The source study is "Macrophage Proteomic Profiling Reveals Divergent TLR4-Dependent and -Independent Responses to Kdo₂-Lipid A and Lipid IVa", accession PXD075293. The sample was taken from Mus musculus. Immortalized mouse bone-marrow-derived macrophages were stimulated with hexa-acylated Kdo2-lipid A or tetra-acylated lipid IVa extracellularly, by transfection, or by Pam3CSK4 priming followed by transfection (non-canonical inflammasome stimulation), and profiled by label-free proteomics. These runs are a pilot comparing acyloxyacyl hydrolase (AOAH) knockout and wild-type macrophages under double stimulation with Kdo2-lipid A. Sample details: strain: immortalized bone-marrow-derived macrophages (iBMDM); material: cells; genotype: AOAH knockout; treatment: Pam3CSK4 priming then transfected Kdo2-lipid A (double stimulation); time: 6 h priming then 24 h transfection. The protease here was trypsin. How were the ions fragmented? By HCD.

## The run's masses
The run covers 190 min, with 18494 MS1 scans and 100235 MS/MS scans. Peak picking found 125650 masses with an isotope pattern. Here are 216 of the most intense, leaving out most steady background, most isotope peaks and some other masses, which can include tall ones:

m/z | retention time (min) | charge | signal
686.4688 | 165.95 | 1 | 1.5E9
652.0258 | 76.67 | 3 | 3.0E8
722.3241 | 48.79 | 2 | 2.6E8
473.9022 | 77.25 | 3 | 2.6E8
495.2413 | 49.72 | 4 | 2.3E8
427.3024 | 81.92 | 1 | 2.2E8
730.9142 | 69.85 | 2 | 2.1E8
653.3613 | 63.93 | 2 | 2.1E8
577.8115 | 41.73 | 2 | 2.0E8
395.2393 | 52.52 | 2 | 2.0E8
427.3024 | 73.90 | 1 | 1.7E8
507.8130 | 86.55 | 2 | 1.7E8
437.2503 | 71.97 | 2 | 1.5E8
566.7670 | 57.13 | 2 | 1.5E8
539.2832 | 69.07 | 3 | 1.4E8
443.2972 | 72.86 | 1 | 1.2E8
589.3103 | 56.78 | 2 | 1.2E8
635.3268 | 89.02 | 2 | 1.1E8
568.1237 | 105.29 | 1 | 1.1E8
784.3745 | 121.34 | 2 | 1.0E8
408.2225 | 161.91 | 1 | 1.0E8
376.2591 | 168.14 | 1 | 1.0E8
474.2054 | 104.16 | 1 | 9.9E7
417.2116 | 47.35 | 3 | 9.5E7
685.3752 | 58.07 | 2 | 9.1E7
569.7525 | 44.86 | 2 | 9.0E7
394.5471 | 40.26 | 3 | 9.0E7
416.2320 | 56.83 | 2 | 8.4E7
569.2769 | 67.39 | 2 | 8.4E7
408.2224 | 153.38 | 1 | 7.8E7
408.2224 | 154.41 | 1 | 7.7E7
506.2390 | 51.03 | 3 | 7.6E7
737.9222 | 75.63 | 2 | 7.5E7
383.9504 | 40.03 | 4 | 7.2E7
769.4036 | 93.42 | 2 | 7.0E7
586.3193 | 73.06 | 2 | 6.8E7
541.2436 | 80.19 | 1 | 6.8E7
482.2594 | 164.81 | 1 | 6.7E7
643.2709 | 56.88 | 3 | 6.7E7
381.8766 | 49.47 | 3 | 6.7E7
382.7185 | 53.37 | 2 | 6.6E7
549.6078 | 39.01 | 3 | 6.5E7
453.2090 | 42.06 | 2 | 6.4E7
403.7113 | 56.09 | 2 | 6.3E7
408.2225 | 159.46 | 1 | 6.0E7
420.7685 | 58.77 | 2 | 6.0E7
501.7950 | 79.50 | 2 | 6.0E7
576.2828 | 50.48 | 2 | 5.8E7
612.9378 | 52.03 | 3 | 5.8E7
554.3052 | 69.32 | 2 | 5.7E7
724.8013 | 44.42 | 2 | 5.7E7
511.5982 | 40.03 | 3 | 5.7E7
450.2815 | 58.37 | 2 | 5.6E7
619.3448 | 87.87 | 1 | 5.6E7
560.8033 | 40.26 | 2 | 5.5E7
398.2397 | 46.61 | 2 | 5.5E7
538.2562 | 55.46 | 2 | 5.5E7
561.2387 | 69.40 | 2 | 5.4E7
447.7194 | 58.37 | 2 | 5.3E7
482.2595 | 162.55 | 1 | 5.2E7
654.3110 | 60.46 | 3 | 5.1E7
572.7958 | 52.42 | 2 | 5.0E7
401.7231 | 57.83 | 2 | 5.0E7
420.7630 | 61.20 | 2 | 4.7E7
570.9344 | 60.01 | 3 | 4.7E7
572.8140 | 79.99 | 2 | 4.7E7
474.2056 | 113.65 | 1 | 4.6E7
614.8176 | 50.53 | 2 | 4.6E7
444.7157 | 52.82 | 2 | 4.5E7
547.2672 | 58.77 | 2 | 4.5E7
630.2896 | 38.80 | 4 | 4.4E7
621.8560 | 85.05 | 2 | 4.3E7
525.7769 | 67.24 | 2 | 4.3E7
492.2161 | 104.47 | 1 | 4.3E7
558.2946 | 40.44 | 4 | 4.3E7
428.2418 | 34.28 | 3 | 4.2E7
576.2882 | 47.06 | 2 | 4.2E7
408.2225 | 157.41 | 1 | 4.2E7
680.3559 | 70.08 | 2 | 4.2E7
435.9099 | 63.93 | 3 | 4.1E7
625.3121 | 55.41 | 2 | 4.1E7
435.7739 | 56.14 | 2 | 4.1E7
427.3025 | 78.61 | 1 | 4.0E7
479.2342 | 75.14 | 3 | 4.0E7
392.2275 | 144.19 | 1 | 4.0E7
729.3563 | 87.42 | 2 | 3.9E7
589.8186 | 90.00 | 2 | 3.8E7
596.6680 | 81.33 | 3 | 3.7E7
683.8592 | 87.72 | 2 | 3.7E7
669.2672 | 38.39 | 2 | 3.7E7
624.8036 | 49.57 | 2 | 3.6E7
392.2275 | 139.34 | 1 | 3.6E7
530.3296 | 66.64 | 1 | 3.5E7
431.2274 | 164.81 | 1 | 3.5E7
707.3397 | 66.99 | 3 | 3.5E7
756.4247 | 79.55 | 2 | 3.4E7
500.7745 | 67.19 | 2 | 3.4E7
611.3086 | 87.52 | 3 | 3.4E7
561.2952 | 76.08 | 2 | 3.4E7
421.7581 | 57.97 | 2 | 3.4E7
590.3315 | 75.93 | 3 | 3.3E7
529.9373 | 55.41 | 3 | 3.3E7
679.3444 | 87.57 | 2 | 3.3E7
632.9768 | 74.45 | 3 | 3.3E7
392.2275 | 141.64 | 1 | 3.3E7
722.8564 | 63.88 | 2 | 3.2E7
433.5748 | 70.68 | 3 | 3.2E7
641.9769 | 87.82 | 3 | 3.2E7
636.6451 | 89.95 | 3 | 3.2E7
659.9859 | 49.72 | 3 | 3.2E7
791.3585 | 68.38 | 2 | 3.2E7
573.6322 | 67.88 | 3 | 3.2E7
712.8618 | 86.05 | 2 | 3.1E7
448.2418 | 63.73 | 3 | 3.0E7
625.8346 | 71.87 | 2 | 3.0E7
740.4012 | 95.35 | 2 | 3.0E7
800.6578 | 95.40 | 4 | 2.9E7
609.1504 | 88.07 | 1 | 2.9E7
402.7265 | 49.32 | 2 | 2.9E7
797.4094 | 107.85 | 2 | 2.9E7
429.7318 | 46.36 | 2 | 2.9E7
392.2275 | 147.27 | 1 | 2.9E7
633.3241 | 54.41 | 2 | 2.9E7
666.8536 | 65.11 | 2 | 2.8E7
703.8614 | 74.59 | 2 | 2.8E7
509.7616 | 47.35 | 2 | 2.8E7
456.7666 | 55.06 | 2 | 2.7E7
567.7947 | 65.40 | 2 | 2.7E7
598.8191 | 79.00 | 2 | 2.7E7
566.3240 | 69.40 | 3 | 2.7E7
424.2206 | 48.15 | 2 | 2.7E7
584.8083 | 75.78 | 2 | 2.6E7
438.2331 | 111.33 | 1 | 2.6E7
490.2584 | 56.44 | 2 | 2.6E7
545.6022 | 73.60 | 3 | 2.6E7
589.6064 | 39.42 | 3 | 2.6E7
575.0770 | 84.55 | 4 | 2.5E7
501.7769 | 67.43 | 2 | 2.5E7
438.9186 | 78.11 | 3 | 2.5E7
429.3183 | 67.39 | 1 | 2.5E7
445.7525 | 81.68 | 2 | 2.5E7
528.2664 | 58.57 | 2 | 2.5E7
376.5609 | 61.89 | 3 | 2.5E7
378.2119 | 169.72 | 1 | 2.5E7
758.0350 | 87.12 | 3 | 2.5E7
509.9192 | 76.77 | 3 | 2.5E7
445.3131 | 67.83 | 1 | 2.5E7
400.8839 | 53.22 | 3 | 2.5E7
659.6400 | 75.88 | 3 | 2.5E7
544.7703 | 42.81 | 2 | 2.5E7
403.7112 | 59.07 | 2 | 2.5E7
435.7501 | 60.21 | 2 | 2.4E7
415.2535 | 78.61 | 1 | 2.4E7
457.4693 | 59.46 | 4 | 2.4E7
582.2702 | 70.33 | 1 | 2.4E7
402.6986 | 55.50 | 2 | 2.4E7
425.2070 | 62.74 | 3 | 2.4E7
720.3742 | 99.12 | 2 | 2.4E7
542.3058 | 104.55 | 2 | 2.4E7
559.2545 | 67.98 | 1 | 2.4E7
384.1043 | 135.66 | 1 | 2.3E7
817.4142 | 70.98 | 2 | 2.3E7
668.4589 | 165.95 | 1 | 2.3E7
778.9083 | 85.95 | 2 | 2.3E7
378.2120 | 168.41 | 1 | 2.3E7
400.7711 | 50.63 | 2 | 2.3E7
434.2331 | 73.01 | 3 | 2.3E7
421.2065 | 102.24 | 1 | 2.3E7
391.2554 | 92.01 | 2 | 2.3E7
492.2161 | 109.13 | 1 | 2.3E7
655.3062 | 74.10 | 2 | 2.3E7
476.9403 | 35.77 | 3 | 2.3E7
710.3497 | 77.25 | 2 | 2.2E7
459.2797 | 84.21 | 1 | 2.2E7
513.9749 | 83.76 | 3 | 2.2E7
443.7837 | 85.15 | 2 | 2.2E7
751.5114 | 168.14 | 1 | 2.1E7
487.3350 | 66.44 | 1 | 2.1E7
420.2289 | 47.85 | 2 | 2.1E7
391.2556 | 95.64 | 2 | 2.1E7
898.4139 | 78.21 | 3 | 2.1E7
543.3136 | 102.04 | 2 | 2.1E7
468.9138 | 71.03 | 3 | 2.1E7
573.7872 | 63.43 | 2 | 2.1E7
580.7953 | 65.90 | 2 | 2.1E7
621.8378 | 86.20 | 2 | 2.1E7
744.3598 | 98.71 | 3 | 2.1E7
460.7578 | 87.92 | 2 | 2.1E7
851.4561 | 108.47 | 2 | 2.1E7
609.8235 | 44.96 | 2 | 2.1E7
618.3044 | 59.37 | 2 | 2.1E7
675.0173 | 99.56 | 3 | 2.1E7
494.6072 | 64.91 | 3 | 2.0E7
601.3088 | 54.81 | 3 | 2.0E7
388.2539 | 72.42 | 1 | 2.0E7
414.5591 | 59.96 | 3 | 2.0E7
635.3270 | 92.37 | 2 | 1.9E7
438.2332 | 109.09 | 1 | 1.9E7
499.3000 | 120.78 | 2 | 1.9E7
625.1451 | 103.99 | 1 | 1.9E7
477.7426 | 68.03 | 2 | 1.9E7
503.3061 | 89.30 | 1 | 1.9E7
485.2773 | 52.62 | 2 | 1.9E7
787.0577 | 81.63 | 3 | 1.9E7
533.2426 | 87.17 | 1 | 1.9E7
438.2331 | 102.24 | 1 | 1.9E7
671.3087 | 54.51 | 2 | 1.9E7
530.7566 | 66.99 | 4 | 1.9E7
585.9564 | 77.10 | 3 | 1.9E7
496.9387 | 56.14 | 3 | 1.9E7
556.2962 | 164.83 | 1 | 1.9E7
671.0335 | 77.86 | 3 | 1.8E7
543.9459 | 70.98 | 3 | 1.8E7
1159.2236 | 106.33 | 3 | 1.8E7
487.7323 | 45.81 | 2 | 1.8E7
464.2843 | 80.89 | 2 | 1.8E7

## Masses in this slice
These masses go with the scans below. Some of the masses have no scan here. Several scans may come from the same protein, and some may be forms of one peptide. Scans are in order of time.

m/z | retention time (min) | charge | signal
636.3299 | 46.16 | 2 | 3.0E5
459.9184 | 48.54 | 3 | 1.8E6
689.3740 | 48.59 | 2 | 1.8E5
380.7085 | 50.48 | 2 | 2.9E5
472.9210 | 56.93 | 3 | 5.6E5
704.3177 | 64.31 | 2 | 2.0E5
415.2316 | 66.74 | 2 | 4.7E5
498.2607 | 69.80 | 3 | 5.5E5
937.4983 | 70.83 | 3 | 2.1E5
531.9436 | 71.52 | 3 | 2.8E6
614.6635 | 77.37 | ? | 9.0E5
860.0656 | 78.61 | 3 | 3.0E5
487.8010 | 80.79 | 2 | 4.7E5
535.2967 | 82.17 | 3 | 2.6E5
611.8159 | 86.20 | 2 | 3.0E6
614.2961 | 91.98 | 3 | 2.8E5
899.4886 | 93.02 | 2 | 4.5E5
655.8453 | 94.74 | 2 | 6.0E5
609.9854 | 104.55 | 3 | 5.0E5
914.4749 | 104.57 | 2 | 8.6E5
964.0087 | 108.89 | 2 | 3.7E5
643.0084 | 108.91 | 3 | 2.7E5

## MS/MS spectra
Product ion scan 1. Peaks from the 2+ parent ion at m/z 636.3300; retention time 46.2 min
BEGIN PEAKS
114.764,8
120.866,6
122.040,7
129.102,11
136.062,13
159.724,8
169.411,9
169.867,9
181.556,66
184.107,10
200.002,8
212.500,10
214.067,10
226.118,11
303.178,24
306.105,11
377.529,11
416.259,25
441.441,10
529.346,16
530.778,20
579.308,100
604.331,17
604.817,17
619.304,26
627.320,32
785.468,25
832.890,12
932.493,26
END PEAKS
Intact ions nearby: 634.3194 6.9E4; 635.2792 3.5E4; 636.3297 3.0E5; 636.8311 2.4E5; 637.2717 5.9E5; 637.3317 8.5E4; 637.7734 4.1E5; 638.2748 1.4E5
Candidates:
1. NPQM(ox)QQLIQR (0.99)
Protein: Ubiquilin-1 (Ubqln1, Q8R317) (or a close relative)
Interpreted peaks: 303.178 y2; 416.259 y3; 529.346 y4; 785.468 y6; 932.493 y7; 530.778 y8(2+); 579.308 y9(2+); 184.107 a2; 604.331 parent-64(2+); 627.320 parent-18(2+); 226.118 internal PQ

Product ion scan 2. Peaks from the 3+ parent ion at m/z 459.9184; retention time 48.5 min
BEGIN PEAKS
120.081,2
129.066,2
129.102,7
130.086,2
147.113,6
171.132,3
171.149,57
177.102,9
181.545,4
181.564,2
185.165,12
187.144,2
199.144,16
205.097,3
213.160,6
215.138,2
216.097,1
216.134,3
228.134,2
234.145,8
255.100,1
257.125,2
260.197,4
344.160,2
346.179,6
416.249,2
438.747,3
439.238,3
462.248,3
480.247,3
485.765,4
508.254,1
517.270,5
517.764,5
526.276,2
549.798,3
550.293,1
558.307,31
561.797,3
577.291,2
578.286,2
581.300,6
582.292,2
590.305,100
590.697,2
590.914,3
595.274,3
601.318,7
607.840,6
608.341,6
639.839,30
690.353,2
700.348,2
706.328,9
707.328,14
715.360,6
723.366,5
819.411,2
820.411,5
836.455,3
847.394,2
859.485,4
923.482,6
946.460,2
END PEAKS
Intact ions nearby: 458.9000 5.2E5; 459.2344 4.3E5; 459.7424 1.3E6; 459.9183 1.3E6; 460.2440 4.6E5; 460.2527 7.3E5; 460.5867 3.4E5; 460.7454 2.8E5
Candidates:
1. VVGAQSLKDM(ox)VSK (0.99)
Protein: 6-phosphogluconate dehydrogenase, decarboxylating (Pgd, Q9DCD0)
Interpreted peaks: 147.113 y1; 234.145 y2; 480.247 y4; 595.274 y5; 723.366 y6; 836.455 y7; 923.482 y8; 462.248 y8(2+); 526.276 y9(2+); 561.797 y10(2+); 590.305 y11(2+); 639.839 y12(2+); 199.144 b2; 129.102 y1-18; 130.086 y1-17; 216.134 y2-18; 416.249 y4-64; 859.485 y8-64; 517.270 y9-18(2+); 517.764 y9-17(2+); 558.307 y11-64(2+); 581.300 y11-18(2+); 607.840 y12-64(2+); 171.149 a2; 129.066 internal GA; 216.097 internal QS; 228.134 internal VGA; 257.125 internal GAQ; 608.341 y12-64(2+) iso1

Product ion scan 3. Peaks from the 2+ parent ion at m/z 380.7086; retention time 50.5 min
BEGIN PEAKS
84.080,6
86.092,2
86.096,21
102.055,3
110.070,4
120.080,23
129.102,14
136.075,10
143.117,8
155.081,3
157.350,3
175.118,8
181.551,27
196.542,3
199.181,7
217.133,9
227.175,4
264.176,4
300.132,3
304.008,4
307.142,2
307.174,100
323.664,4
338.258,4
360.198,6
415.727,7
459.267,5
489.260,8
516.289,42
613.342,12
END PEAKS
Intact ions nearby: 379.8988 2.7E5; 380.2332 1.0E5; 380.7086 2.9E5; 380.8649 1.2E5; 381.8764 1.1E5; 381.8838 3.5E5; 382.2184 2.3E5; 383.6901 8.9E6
Candidates:
1. FPGVNAR (0.99)
Protein: Ubiquitin-like modifier-activating enzyme ATG7 (Atg7, Q9D906)
Interpreted peaks: 175.118 y1; 360.198 y3; 459.267 y4; 516.289 y5; 613.342 y6; 307.174 y6(2+); 217.133 a2; 155.081 internal PG; 120.080 imm. F

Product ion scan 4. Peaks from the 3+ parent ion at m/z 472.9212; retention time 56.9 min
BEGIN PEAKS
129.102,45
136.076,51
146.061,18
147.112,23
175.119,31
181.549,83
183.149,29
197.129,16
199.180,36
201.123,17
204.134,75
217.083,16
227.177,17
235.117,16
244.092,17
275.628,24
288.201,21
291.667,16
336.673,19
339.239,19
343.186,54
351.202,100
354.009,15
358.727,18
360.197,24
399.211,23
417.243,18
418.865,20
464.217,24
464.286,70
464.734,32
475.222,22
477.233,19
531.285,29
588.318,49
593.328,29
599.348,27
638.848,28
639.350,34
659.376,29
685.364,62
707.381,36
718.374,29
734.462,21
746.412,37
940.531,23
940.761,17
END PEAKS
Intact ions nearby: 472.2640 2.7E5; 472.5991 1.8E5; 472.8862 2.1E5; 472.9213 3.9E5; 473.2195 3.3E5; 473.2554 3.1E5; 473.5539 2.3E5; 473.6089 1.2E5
Candidates:
1. KPLQDQNELFGK (0.99)
Protein: Splicing factor 3A subunit 3 (Sf3a3, Q9D554)
Interpreted peaks: 147.112 y1; 204.134 y2; 351.202 y3; 464.286 y4; 593.328 y5; 707.381 y6; 339.239 b3; 291.667 b5(2+); 477.233 b8(2+); 129.102 y1-18

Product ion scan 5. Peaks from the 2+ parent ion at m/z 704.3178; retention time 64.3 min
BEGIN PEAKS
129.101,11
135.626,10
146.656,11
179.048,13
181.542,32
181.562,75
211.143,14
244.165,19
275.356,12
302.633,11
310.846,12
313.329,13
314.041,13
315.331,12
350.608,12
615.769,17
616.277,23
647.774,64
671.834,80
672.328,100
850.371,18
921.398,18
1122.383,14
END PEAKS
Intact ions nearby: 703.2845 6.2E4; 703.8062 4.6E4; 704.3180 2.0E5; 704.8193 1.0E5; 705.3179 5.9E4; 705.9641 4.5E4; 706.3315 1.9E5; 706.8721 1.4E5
Candidates:
1. LPEM(ox)AFSPDC(cam)PK (0.99)
Protein: Ubiquitin-like modifier-activating enzyme ATG7 (Atg7, Q9D906)
Interpreted peaks: 244.165 y2; 616.277 y5; 850.371 y7; 921.398 y8; 647.774 y11(2+); 211.143 b2; 129.101 y1-18

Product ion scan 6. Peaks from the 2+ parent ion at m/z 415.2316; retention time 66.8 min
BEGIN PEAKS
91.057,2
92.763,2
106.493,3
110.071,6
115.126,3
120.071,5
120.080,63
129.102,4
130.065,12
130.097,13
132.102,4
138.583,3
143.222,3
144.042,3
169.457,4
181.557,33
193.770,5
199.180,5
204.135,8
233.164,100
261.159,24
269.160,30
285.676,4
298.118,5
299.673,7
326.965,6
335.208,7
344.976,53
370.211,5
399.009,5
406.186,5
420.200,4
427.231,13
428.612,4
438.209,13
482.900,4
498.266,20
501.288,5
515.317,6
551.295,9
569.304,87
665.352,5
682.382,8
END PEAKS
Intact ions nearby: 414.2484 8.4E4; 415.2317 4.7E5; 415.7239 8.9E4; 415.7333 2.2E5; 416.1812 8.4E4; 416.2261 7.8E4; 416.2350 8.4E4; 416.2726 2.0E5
Candidates:
1. FLAAGTHL (0.99)
Protein: Small ribosomal subunit protein uS2 (Rpsa, P14206)
Interpreted peaks: 132.102 y1; 269.160 y2; 370.211 y3; 427.231 y4; 498.266 y5; 569.304 y6; 682.382 y7; 261.159 b2; 551.295 y6-18; 233.164 a2; 110.071 imm. H; 120.080 imm. F

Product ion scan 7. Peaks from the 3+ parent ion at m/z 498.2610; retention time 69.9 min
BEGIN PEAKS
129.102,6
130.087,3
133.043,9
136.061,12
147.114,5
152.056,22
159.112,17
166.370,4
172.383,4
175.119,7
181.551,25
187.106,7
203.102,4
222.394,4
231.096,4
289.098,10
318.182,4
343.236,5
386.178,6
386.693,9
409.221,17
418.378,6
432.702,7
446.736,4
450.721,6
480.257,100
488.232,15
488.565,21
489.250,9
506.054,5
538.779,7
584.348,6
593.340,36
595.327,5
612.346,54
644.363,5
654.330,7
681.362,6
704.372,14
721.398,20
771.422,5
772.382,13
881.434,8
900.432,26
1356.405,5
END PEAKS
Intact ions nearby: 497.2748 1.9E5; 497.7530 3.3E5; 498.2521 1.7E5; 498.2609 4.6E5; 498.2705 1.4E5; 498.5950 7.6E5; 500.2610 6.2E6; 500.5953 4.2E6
Candidates:
1. NRDIIC(cam)QIAYAR (0.99)
Protein: Large ribosomal subunit protein uL18 (Rpl5, P47962)
Interpreted peaks: 175.119 y1; 409.221 y3; 480.257 y4; 593.340 y5; 721.398 y6; 881.434 y7; 386.178 b3; 612.346 b5; 772.382 b6; 386.693 b6(2+); 900.432 b7; 450.721 b7(2+); 704.372 y6-17; 432.702 y7-17(2+); 489.250 y8-17(2+); 584.348 a5; 289.098 internal C(cam)Q; 133.043 imm. C(cam)

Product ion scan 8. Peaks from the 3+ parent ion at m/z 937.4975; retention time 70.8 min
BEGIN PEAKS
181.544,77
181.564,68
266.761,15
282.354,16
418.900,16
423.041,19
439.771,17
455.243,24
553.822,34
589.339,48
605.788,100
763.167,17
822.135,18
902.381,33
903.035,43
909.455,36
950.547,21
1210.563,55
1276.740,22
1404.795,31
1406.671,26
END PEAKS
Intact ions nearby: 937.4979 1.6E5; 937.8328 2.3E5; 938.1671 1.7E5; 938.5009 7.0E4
Candidates:
1. KAVQGGAAAPVVGAVQPVPGM(ox)PPM(ox)PQAPR (0.90)
Protein: U1 small nuclear ribonucleoprotein A (Snrpa, Q62189)
Interpreted peaks: 909.455 y8; 455.243 y8(2+); 1210.563 y11; 605.788 y11(2+); 1406.671 y13; 950.547 b11; 553.822 b13(2+); 589.339 b14(2+); 1276.740 b15; 1404.795 b16

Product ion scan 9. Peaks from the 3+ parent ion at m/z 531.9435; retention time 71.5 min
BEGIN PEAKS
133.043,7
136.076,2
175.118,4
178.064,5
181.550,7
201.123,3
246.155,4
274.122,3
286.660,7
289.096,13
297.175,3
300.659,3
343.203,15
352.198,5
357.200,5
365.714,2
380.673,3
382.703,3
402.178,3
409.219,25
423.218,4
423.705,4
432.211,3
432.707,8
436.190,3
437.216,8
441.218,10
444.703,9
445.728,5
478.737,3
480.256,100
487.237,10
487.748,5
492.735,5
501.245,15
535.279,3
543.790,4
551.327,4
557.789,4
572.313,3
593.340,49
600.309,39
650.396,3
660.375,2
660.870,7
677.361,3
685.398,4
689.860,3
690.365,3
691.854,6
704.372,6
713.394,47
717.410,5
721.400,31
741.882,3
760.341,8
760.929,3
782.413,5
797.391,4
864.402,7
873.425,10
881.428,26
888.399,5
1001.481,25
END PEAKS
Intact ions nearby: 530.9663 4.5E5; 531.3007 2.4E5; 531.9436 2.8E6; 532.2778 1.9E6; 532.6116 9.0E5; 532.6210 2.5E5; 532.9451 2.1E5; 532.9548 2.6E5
Compared with scan 7, this peptide measures about 101.05 Da heavier. The peaks in common include that scan's y1, y3, y4, y5, y6 and y7. Moved by the same mass, divided by the ion's charge: that scan's b5 to 713.394 (b6 here), b6 to 873.425 (b7 here), b6(2+) to 437.216 (b7(2+) here), b7 to 1001.481 (b8 here), b7(2+) to 501.245 (b8(2+) here).
Candidates:
1. TNRDIIC(cam)QIAYAR (0.99)
Protein: Large ribosomal subunit protein uL18 (Rpl5, P47962)
Interpreted peaks: 175.118 y1; 246.155 y2; 409.219 y3; 480.256 y4; 593.340 y5; 297.175 y5(2+); 721.400 y6; 881.428 y7; 441.218 y7(2+); 689.860 y11(2+); 600.309 b5; 300.659 b5(2+); 713.394 b6; 357.200 b6(2+); 873.425 b7; 437.216 b7(2+); 1001.481 b8; 501.245 b8(2+); 557.789 b9(2+); 704.372 y6-17; 864.402 y7-17; 432.707 y7-17(2+); 492.735 b8-17(2+); 572.313 a5; 685.398 a6; 274.122 internal IC(cam); 289.096 internal C(cam)Q; 402.178 internal IC(cam)Q; 133.043 imm. C(cam); 136.076 imm. Y; 690.365 y11(2+) iso1

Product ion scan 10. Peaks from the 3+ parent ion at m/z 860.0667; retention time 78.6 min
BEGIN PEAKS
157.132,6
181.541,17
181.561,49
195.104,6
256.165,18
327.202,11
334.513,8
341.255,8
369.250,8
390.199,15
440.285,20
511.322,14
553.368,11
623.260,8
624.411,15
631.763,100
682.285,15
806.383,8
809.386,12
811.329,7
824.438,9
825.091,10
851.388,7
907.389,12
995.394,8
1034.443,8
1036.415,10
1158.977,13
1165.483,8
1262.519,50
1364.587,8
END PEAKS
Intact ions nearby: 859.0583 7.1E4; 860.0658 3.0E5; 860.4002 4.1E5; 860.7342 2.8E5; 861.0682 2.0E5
Candidates:
1. LAALALASSENSSTPEEC(cam)EEVNEK (0.90)
Protein: Nucleolar protein 56 (Nop56, Q9D6Z1)
Interpreted peaks: 390.199 y3; 907.389 y7; 1036.415 y8; 1165.483 y9; 1262.519 y10; 631.763 y10(2+); 682.285 y11(2+); 256.165 b3; 369.250 b4; 440.285 b5; 553.368 b6; 624.411 b7; 623.260 y10-17(2+); 157.132 a2; 341.255 a4; 327.202 internal AALA

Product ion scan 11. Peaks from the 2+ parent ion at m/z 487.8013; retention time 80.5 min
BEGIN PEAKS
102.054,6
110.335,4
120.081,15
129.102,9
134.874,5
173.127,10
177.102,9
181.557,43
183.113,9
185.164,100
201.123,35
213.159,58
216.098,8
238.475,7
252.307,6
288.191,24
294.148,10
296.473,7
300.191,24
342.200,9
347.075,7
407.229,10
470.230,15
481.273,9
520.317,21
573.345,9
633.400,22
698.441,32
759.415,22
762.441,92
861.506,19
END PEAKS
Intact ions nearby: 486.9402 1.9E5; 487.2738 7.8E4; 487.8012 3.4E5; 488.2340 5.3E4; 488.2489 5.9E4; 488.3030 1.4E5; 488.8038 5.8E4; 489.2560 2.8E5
Candidates:
1. IVEILLM(ox)K (0.99)
Protein: RNA binding motif protein, X-linked-like-1 (Rbmxl1, Q91VM5)
Interpreted peaks: 294.148 y2; 407.229 y3; 520.317 y4; 633.400 y5; 762.441 y6; 861.506 y7; 213.159 b2; 342.200 b3; 129.102 y1-18; 698.441 y6-64; 185.164 a2; 102.054 imm. E

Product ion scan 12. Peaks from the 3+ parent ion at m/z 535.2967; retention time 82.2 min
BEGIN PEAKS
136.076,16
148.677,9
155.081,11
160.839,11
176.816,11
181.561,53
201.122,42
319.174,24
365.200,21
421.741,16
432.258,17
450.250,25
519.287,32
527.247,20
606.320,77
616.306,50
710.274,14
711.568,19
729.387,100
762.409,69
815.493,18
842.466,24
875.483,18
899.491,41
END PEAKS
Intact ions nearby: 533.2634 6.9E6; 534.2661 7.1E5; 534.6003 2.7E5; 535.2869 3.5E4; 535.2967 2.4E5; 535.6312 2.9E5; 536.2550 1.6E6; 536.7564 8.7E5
Candidates:
1. RSDGSLLLGVSSLSGR (0.99)
Protein: Methylosome protein WDR77 (Wdr77, Q99J09)
Interpreted peaks: 319.174 y3; 432.258 y4; 519.287 y5; 606.320 y6; 762.409 y8; 875.483 y9; 616.306 b6; 729.387 b7; 365.200 b7(2+); 842.466 b8; 421.741 b8(2+); 899.491 b9; 450.250 b9(2+); 201.122 internal SL

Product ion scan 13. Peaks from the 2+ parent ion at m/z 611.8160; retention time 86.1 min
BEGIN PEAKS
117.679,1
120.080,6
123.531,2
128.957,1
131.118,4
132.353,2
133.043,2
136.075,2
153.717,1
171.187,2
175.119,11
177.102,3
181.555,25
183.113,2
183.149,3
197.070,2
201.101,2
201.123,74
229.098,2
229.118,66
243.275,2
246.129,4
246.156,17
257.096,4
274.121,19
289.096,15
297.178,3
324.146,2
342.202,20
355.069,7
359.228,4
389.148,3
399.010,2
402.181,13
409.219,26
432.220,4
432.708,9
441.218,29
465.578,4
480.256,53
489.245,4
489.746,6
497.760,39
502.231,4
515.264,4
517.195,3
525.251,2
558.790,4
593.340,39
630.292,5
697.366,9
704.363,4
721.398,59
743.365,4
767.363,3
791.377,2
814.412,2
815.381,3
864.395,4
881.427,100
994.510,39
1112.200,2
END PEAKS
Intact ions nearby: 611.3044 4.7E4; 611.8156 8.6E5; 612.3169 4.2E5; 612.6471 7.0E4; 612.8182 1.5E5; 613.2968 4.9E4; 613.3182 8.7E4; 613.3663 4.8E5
Relative to scan 7, the neutral mass is about 270.14 Da lighter. Shared peaks include scan 7's y1, y3, y4, y5, y6 and y7. Moved by the same mass: that scan's b5 to 342.202 (b3 here), b6 to 502.231 (b4 here), b7 to 630.292 (b5 here).
Candidates:
1. DIIC(cam)QIAYAR (0.99)
Protein: Large ribosomal subunit protein uL18 (Rpl5, P47962)
Interpreted peaks: 175.119 y1; 246.156 y2; 409.219 y3; 480.256 y4; 593.340 y5; 721.398 y6; 881.427 y7; 441.218 y7(2+); 994.510 y8; 497.760 y8(2+); 229.118 b2; 342.202 b3; 502.231 b4; 630.292 b5; 814.412 b7; 864.395 y7-17; 432.708 y7-17(2+); 489.245 y8-17(2+); 201.123 a2; 246.129 internal IC(cam)-28; 274.121 internal IC(cam); 289.096 internal C(cam)Q; 402.181 internal IC(cam)Q; 515.264 internal IIC(cam)Q; 133.043 imm. C(cam); 136.075 imm. Y

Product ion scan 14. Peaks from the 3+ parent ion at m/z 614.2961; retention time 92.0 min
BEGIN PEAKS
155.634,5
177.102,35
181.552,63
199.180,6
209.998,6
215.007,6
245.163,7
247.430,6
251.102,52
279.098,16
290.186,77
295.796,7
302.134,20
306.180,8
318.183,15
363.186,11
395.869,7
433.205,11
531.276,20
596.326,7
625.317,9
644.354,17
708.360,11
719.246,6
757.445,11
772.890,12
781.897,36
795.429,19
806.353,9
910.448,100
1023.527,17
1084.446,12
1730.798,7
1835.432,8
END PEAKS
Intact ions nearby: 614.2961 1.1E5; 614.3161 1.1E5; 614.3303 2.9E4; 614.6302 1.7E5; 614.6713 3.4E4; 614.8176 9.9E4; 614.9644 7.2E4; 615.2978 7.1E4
Candidates:
1. DYFGAHTYELLTKPGE (0.90)
Protein: 6-phosphogluconate dehydrogenase, decarboxylating (Pgd, Q9DCD0)
Interpreted peaks: 302.134 y3; 531.276 y5; 644.354 y6; 757.445 y7; 708.360 y13(2+); 781.897 y14(2+); 279.098 b2; 1084.446 b9; 772.890 y14-18(2+); 251.102 a2

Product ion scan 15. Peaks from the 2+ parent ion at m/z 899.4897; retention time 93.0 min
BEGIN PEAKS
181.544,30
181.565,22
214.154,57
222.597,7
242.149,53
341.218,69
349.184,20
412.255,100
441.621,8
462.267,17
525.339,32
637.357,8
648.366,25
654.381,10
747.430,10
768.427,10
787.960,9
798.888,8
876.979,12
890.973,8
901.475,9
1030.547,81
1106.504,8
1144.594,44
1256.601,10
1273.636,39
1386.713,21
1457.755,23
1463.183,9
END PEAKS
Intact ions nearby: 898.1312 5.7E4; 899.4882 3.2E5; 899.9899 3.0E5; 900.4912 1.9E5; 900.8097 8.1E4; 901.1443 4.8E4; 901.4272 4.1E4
Candidates:
1. (cam)-AIVAIENPADVSVISSR (0.70)
2. anything else (0.30)
Protein: Small ribosomal subunit protein uS2 (Rpsa, P14206), if the peptide is right
Interpreted peaks: 349.184 y3; 462.267 y4; 648.366 y6; 747.430 y7; 1030.547 y10; 1144.594 y11; 1273.636 y12; 1386.713 y13; 1457.755 y14; 242.149 b2; 341.218 b3; 412.255 b4; 525.339 b5; 654.381 b6; 768.427 b7; 1256.601 y12-17; 214.154 a2; 890.973 parent-17(2+)

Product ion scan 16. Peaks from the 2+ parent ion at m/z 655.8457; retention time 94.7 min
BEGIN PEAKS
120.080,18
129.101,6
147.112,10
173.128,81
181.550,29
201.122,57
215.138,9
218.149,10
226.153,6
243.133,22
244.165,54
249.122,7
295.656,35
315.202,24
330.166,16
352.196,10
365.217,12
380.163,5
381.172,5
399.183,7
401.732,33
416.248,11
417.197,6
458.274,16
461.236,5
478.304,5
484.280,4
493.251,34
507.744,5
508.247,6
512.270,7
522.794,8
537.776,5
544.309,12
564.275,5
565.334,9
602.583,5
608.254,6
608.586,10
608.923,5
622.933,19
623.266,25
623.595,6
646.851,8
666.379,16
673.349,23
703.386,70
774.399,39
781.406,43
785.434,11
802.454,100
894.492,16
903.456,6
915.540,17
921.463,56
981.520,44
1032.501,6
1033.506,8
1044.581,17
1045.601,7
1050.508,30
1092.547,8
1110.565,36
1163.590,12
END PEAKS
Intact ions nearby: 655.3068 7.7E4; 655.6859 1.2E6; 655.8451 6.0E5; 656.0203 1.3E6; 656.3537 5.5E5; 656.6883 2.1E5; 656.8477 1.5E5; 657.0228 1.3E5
Candidates:
1. SLESLDTSLFAK (0.99)
Protein: Splicing factor 3A subunit 3 (Sf3a3, Q9D554)
Interpreted peaks: 147.112 y1; 218.149 y2; 365.217 y3; 478.304 y4; 565.334 y5; 666.379 y6; 781.406 y7; 894.492 y8; 981.520 y9; 1110.565 y10; 201.122 b2; 330.166 b3; 417.197 b4; 129.101 y1-18; 1092.547 y10-18; 399.183 b4-18; 512.270 b5-18; 173.128 a2; 120.080 imm. F

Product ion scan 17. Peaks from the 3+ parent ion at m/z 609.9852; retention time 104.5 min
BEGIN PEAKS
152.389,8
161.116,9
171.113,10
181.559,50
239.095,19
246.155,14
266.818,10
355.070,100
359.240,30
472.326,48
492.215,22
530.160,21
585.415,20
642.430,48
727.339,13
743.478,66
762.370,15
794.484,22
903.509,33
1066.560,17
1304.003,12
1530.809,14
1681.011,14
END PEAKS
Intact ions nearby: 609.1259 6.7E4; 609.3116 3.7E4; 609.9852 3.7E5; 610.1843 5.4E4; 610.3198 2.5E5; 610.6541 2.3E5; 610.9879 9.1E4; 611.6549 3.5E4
Candidates:
1. GLTNYAAAYC(cam)TGLLLAR (0.99)
Protein: Large ribosomal subunit protein uL18 (Rpl5, P47962)
Interpreted peaks: 246.155 y2; 359.240 y3; 472.326 y4; 585.415 y5; 642.430 y6; 743.478 y7; 903.509 y8; 1066.560 y9; 171.113 b2; 762.370 b8

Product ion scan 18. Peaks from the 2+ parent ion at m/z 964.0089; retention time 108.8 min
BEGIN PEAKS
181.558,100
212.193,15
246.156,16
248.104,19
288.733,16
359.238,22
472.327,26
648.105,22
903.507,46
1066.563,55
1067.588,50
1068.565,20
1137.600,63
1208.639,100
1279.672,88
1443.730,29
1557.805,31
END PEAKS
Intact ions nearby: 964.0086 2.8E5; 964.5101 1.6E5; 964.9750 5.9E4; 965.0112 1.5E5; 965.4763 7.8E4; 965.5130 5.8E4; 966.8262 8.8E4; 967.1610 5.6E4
Relative to scan 17, the neutral mass is about 99.07 Da heavier. Recurring here: scan 17's y2, y3, y4, y8 and y9.
Candidates:
1. VGLTNYAAAYC(cam)TGLLLAR (0.90)
Protein: Large ribosomal subunit protein uL18 (Rpl5, P47962)
Interpreted peaks: 246.156 y2; 359.238 y3; 472.327 y4; 903.507 y8; 1066.563 y9; 1137.600 y10; 1208.639 y11; 1279.672 y12

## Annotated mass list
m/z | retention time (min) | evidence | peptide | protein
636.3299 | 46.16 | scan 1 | NPQM(ox)QQLIQR | Ubqln1 (or a close relative)
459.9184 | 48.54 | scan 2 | VVGAQSLKDM(ox)VSK | Pgd
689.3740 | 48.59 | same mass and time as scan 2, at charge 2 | VVGAQSLKDM(ox)VSK | Pgd
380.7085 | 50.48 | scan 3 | FPGVNAR | Atg7
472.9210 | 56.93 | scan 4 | KPLQDQNELFGK | Sf3a3
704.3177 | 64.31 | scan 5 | LPEM(ox)AFSPDC(cam)PK | Atg7
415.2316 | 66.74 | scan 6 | FLAAGTHL | Rpsa
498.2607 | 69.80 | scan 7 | NRDIIC(cam)QIAYAR | Rpl5
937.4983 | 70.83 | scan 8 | KAVQGGAAAPVVGAVQPVPGM(ox)PPM(ox)PQAPR | Snrpa
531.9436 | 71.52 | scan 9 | TNRDIIC(cam)QIAYAR | Rpl5
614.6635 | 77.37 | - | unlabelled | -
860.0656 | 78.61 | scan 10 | LAALALASSENSSTPEEC(cam)EEVNEK | Nop56
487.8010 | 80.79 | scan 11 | IVEILLM(ox)K | Rbmxl1
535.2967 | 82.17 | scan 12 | RSDGSLLLGVSSLSGR | Wdr77
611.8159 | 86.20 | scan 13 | DIIC(cam)QIAYAR | Rpl5
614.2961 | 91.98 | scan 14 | DYFGAHTYELLTKPGE | Pgd
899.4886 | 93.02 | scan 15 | (cam)-AIVAIENPADVSVISSR (uncertain) | Rpsa, if the peptide is right
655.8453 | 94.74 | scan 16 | SLESLDTSLFAK | Sf3a3
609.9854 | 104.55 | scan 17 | GLTNYAAAYC(cam)TGLLLAR | Rpl5
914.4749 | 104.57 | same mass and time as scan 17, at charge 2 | GLTNYAAAYC(cam)TGLLLAR | Rpl5
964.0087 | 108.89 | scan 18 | VGLTNYAAAYC(cam)TGLLLAR | Rpl5
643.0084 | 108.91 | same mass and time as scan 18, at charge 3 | VGLTNYAAAYC(cam)TGLLLAR | Rpl5

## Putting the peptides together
- Scans 2 and 14: 2 peptides of 6-phosphogluconate dehydrogenase, decarboxylating (Pgd, Q9DCD0). These scans cover residues 52-64 and 448-463 of its 483 residues.
- Scans 3 and 5: 2 peptides of Ubiquitin-like modifier-activating enzyme ATG7 (Atg7, Q9D906). These scans cover residues 285-296 and 421-427 of its 698 residues.
- Scans 4 and 16: 2 peptides of Splicing factor 3A subunit 3 (Sf3a3, Q9D554). These scans cover residues 201-212 and 292-303 of its 501 residues.
- Scans 7, 9, 13, 17 and 18: 5 peptides of Large ribosomal subunit protein uL18 (Rpl5, P47962). These scans cover residues 56-68 and 90-107 of its 297 residues.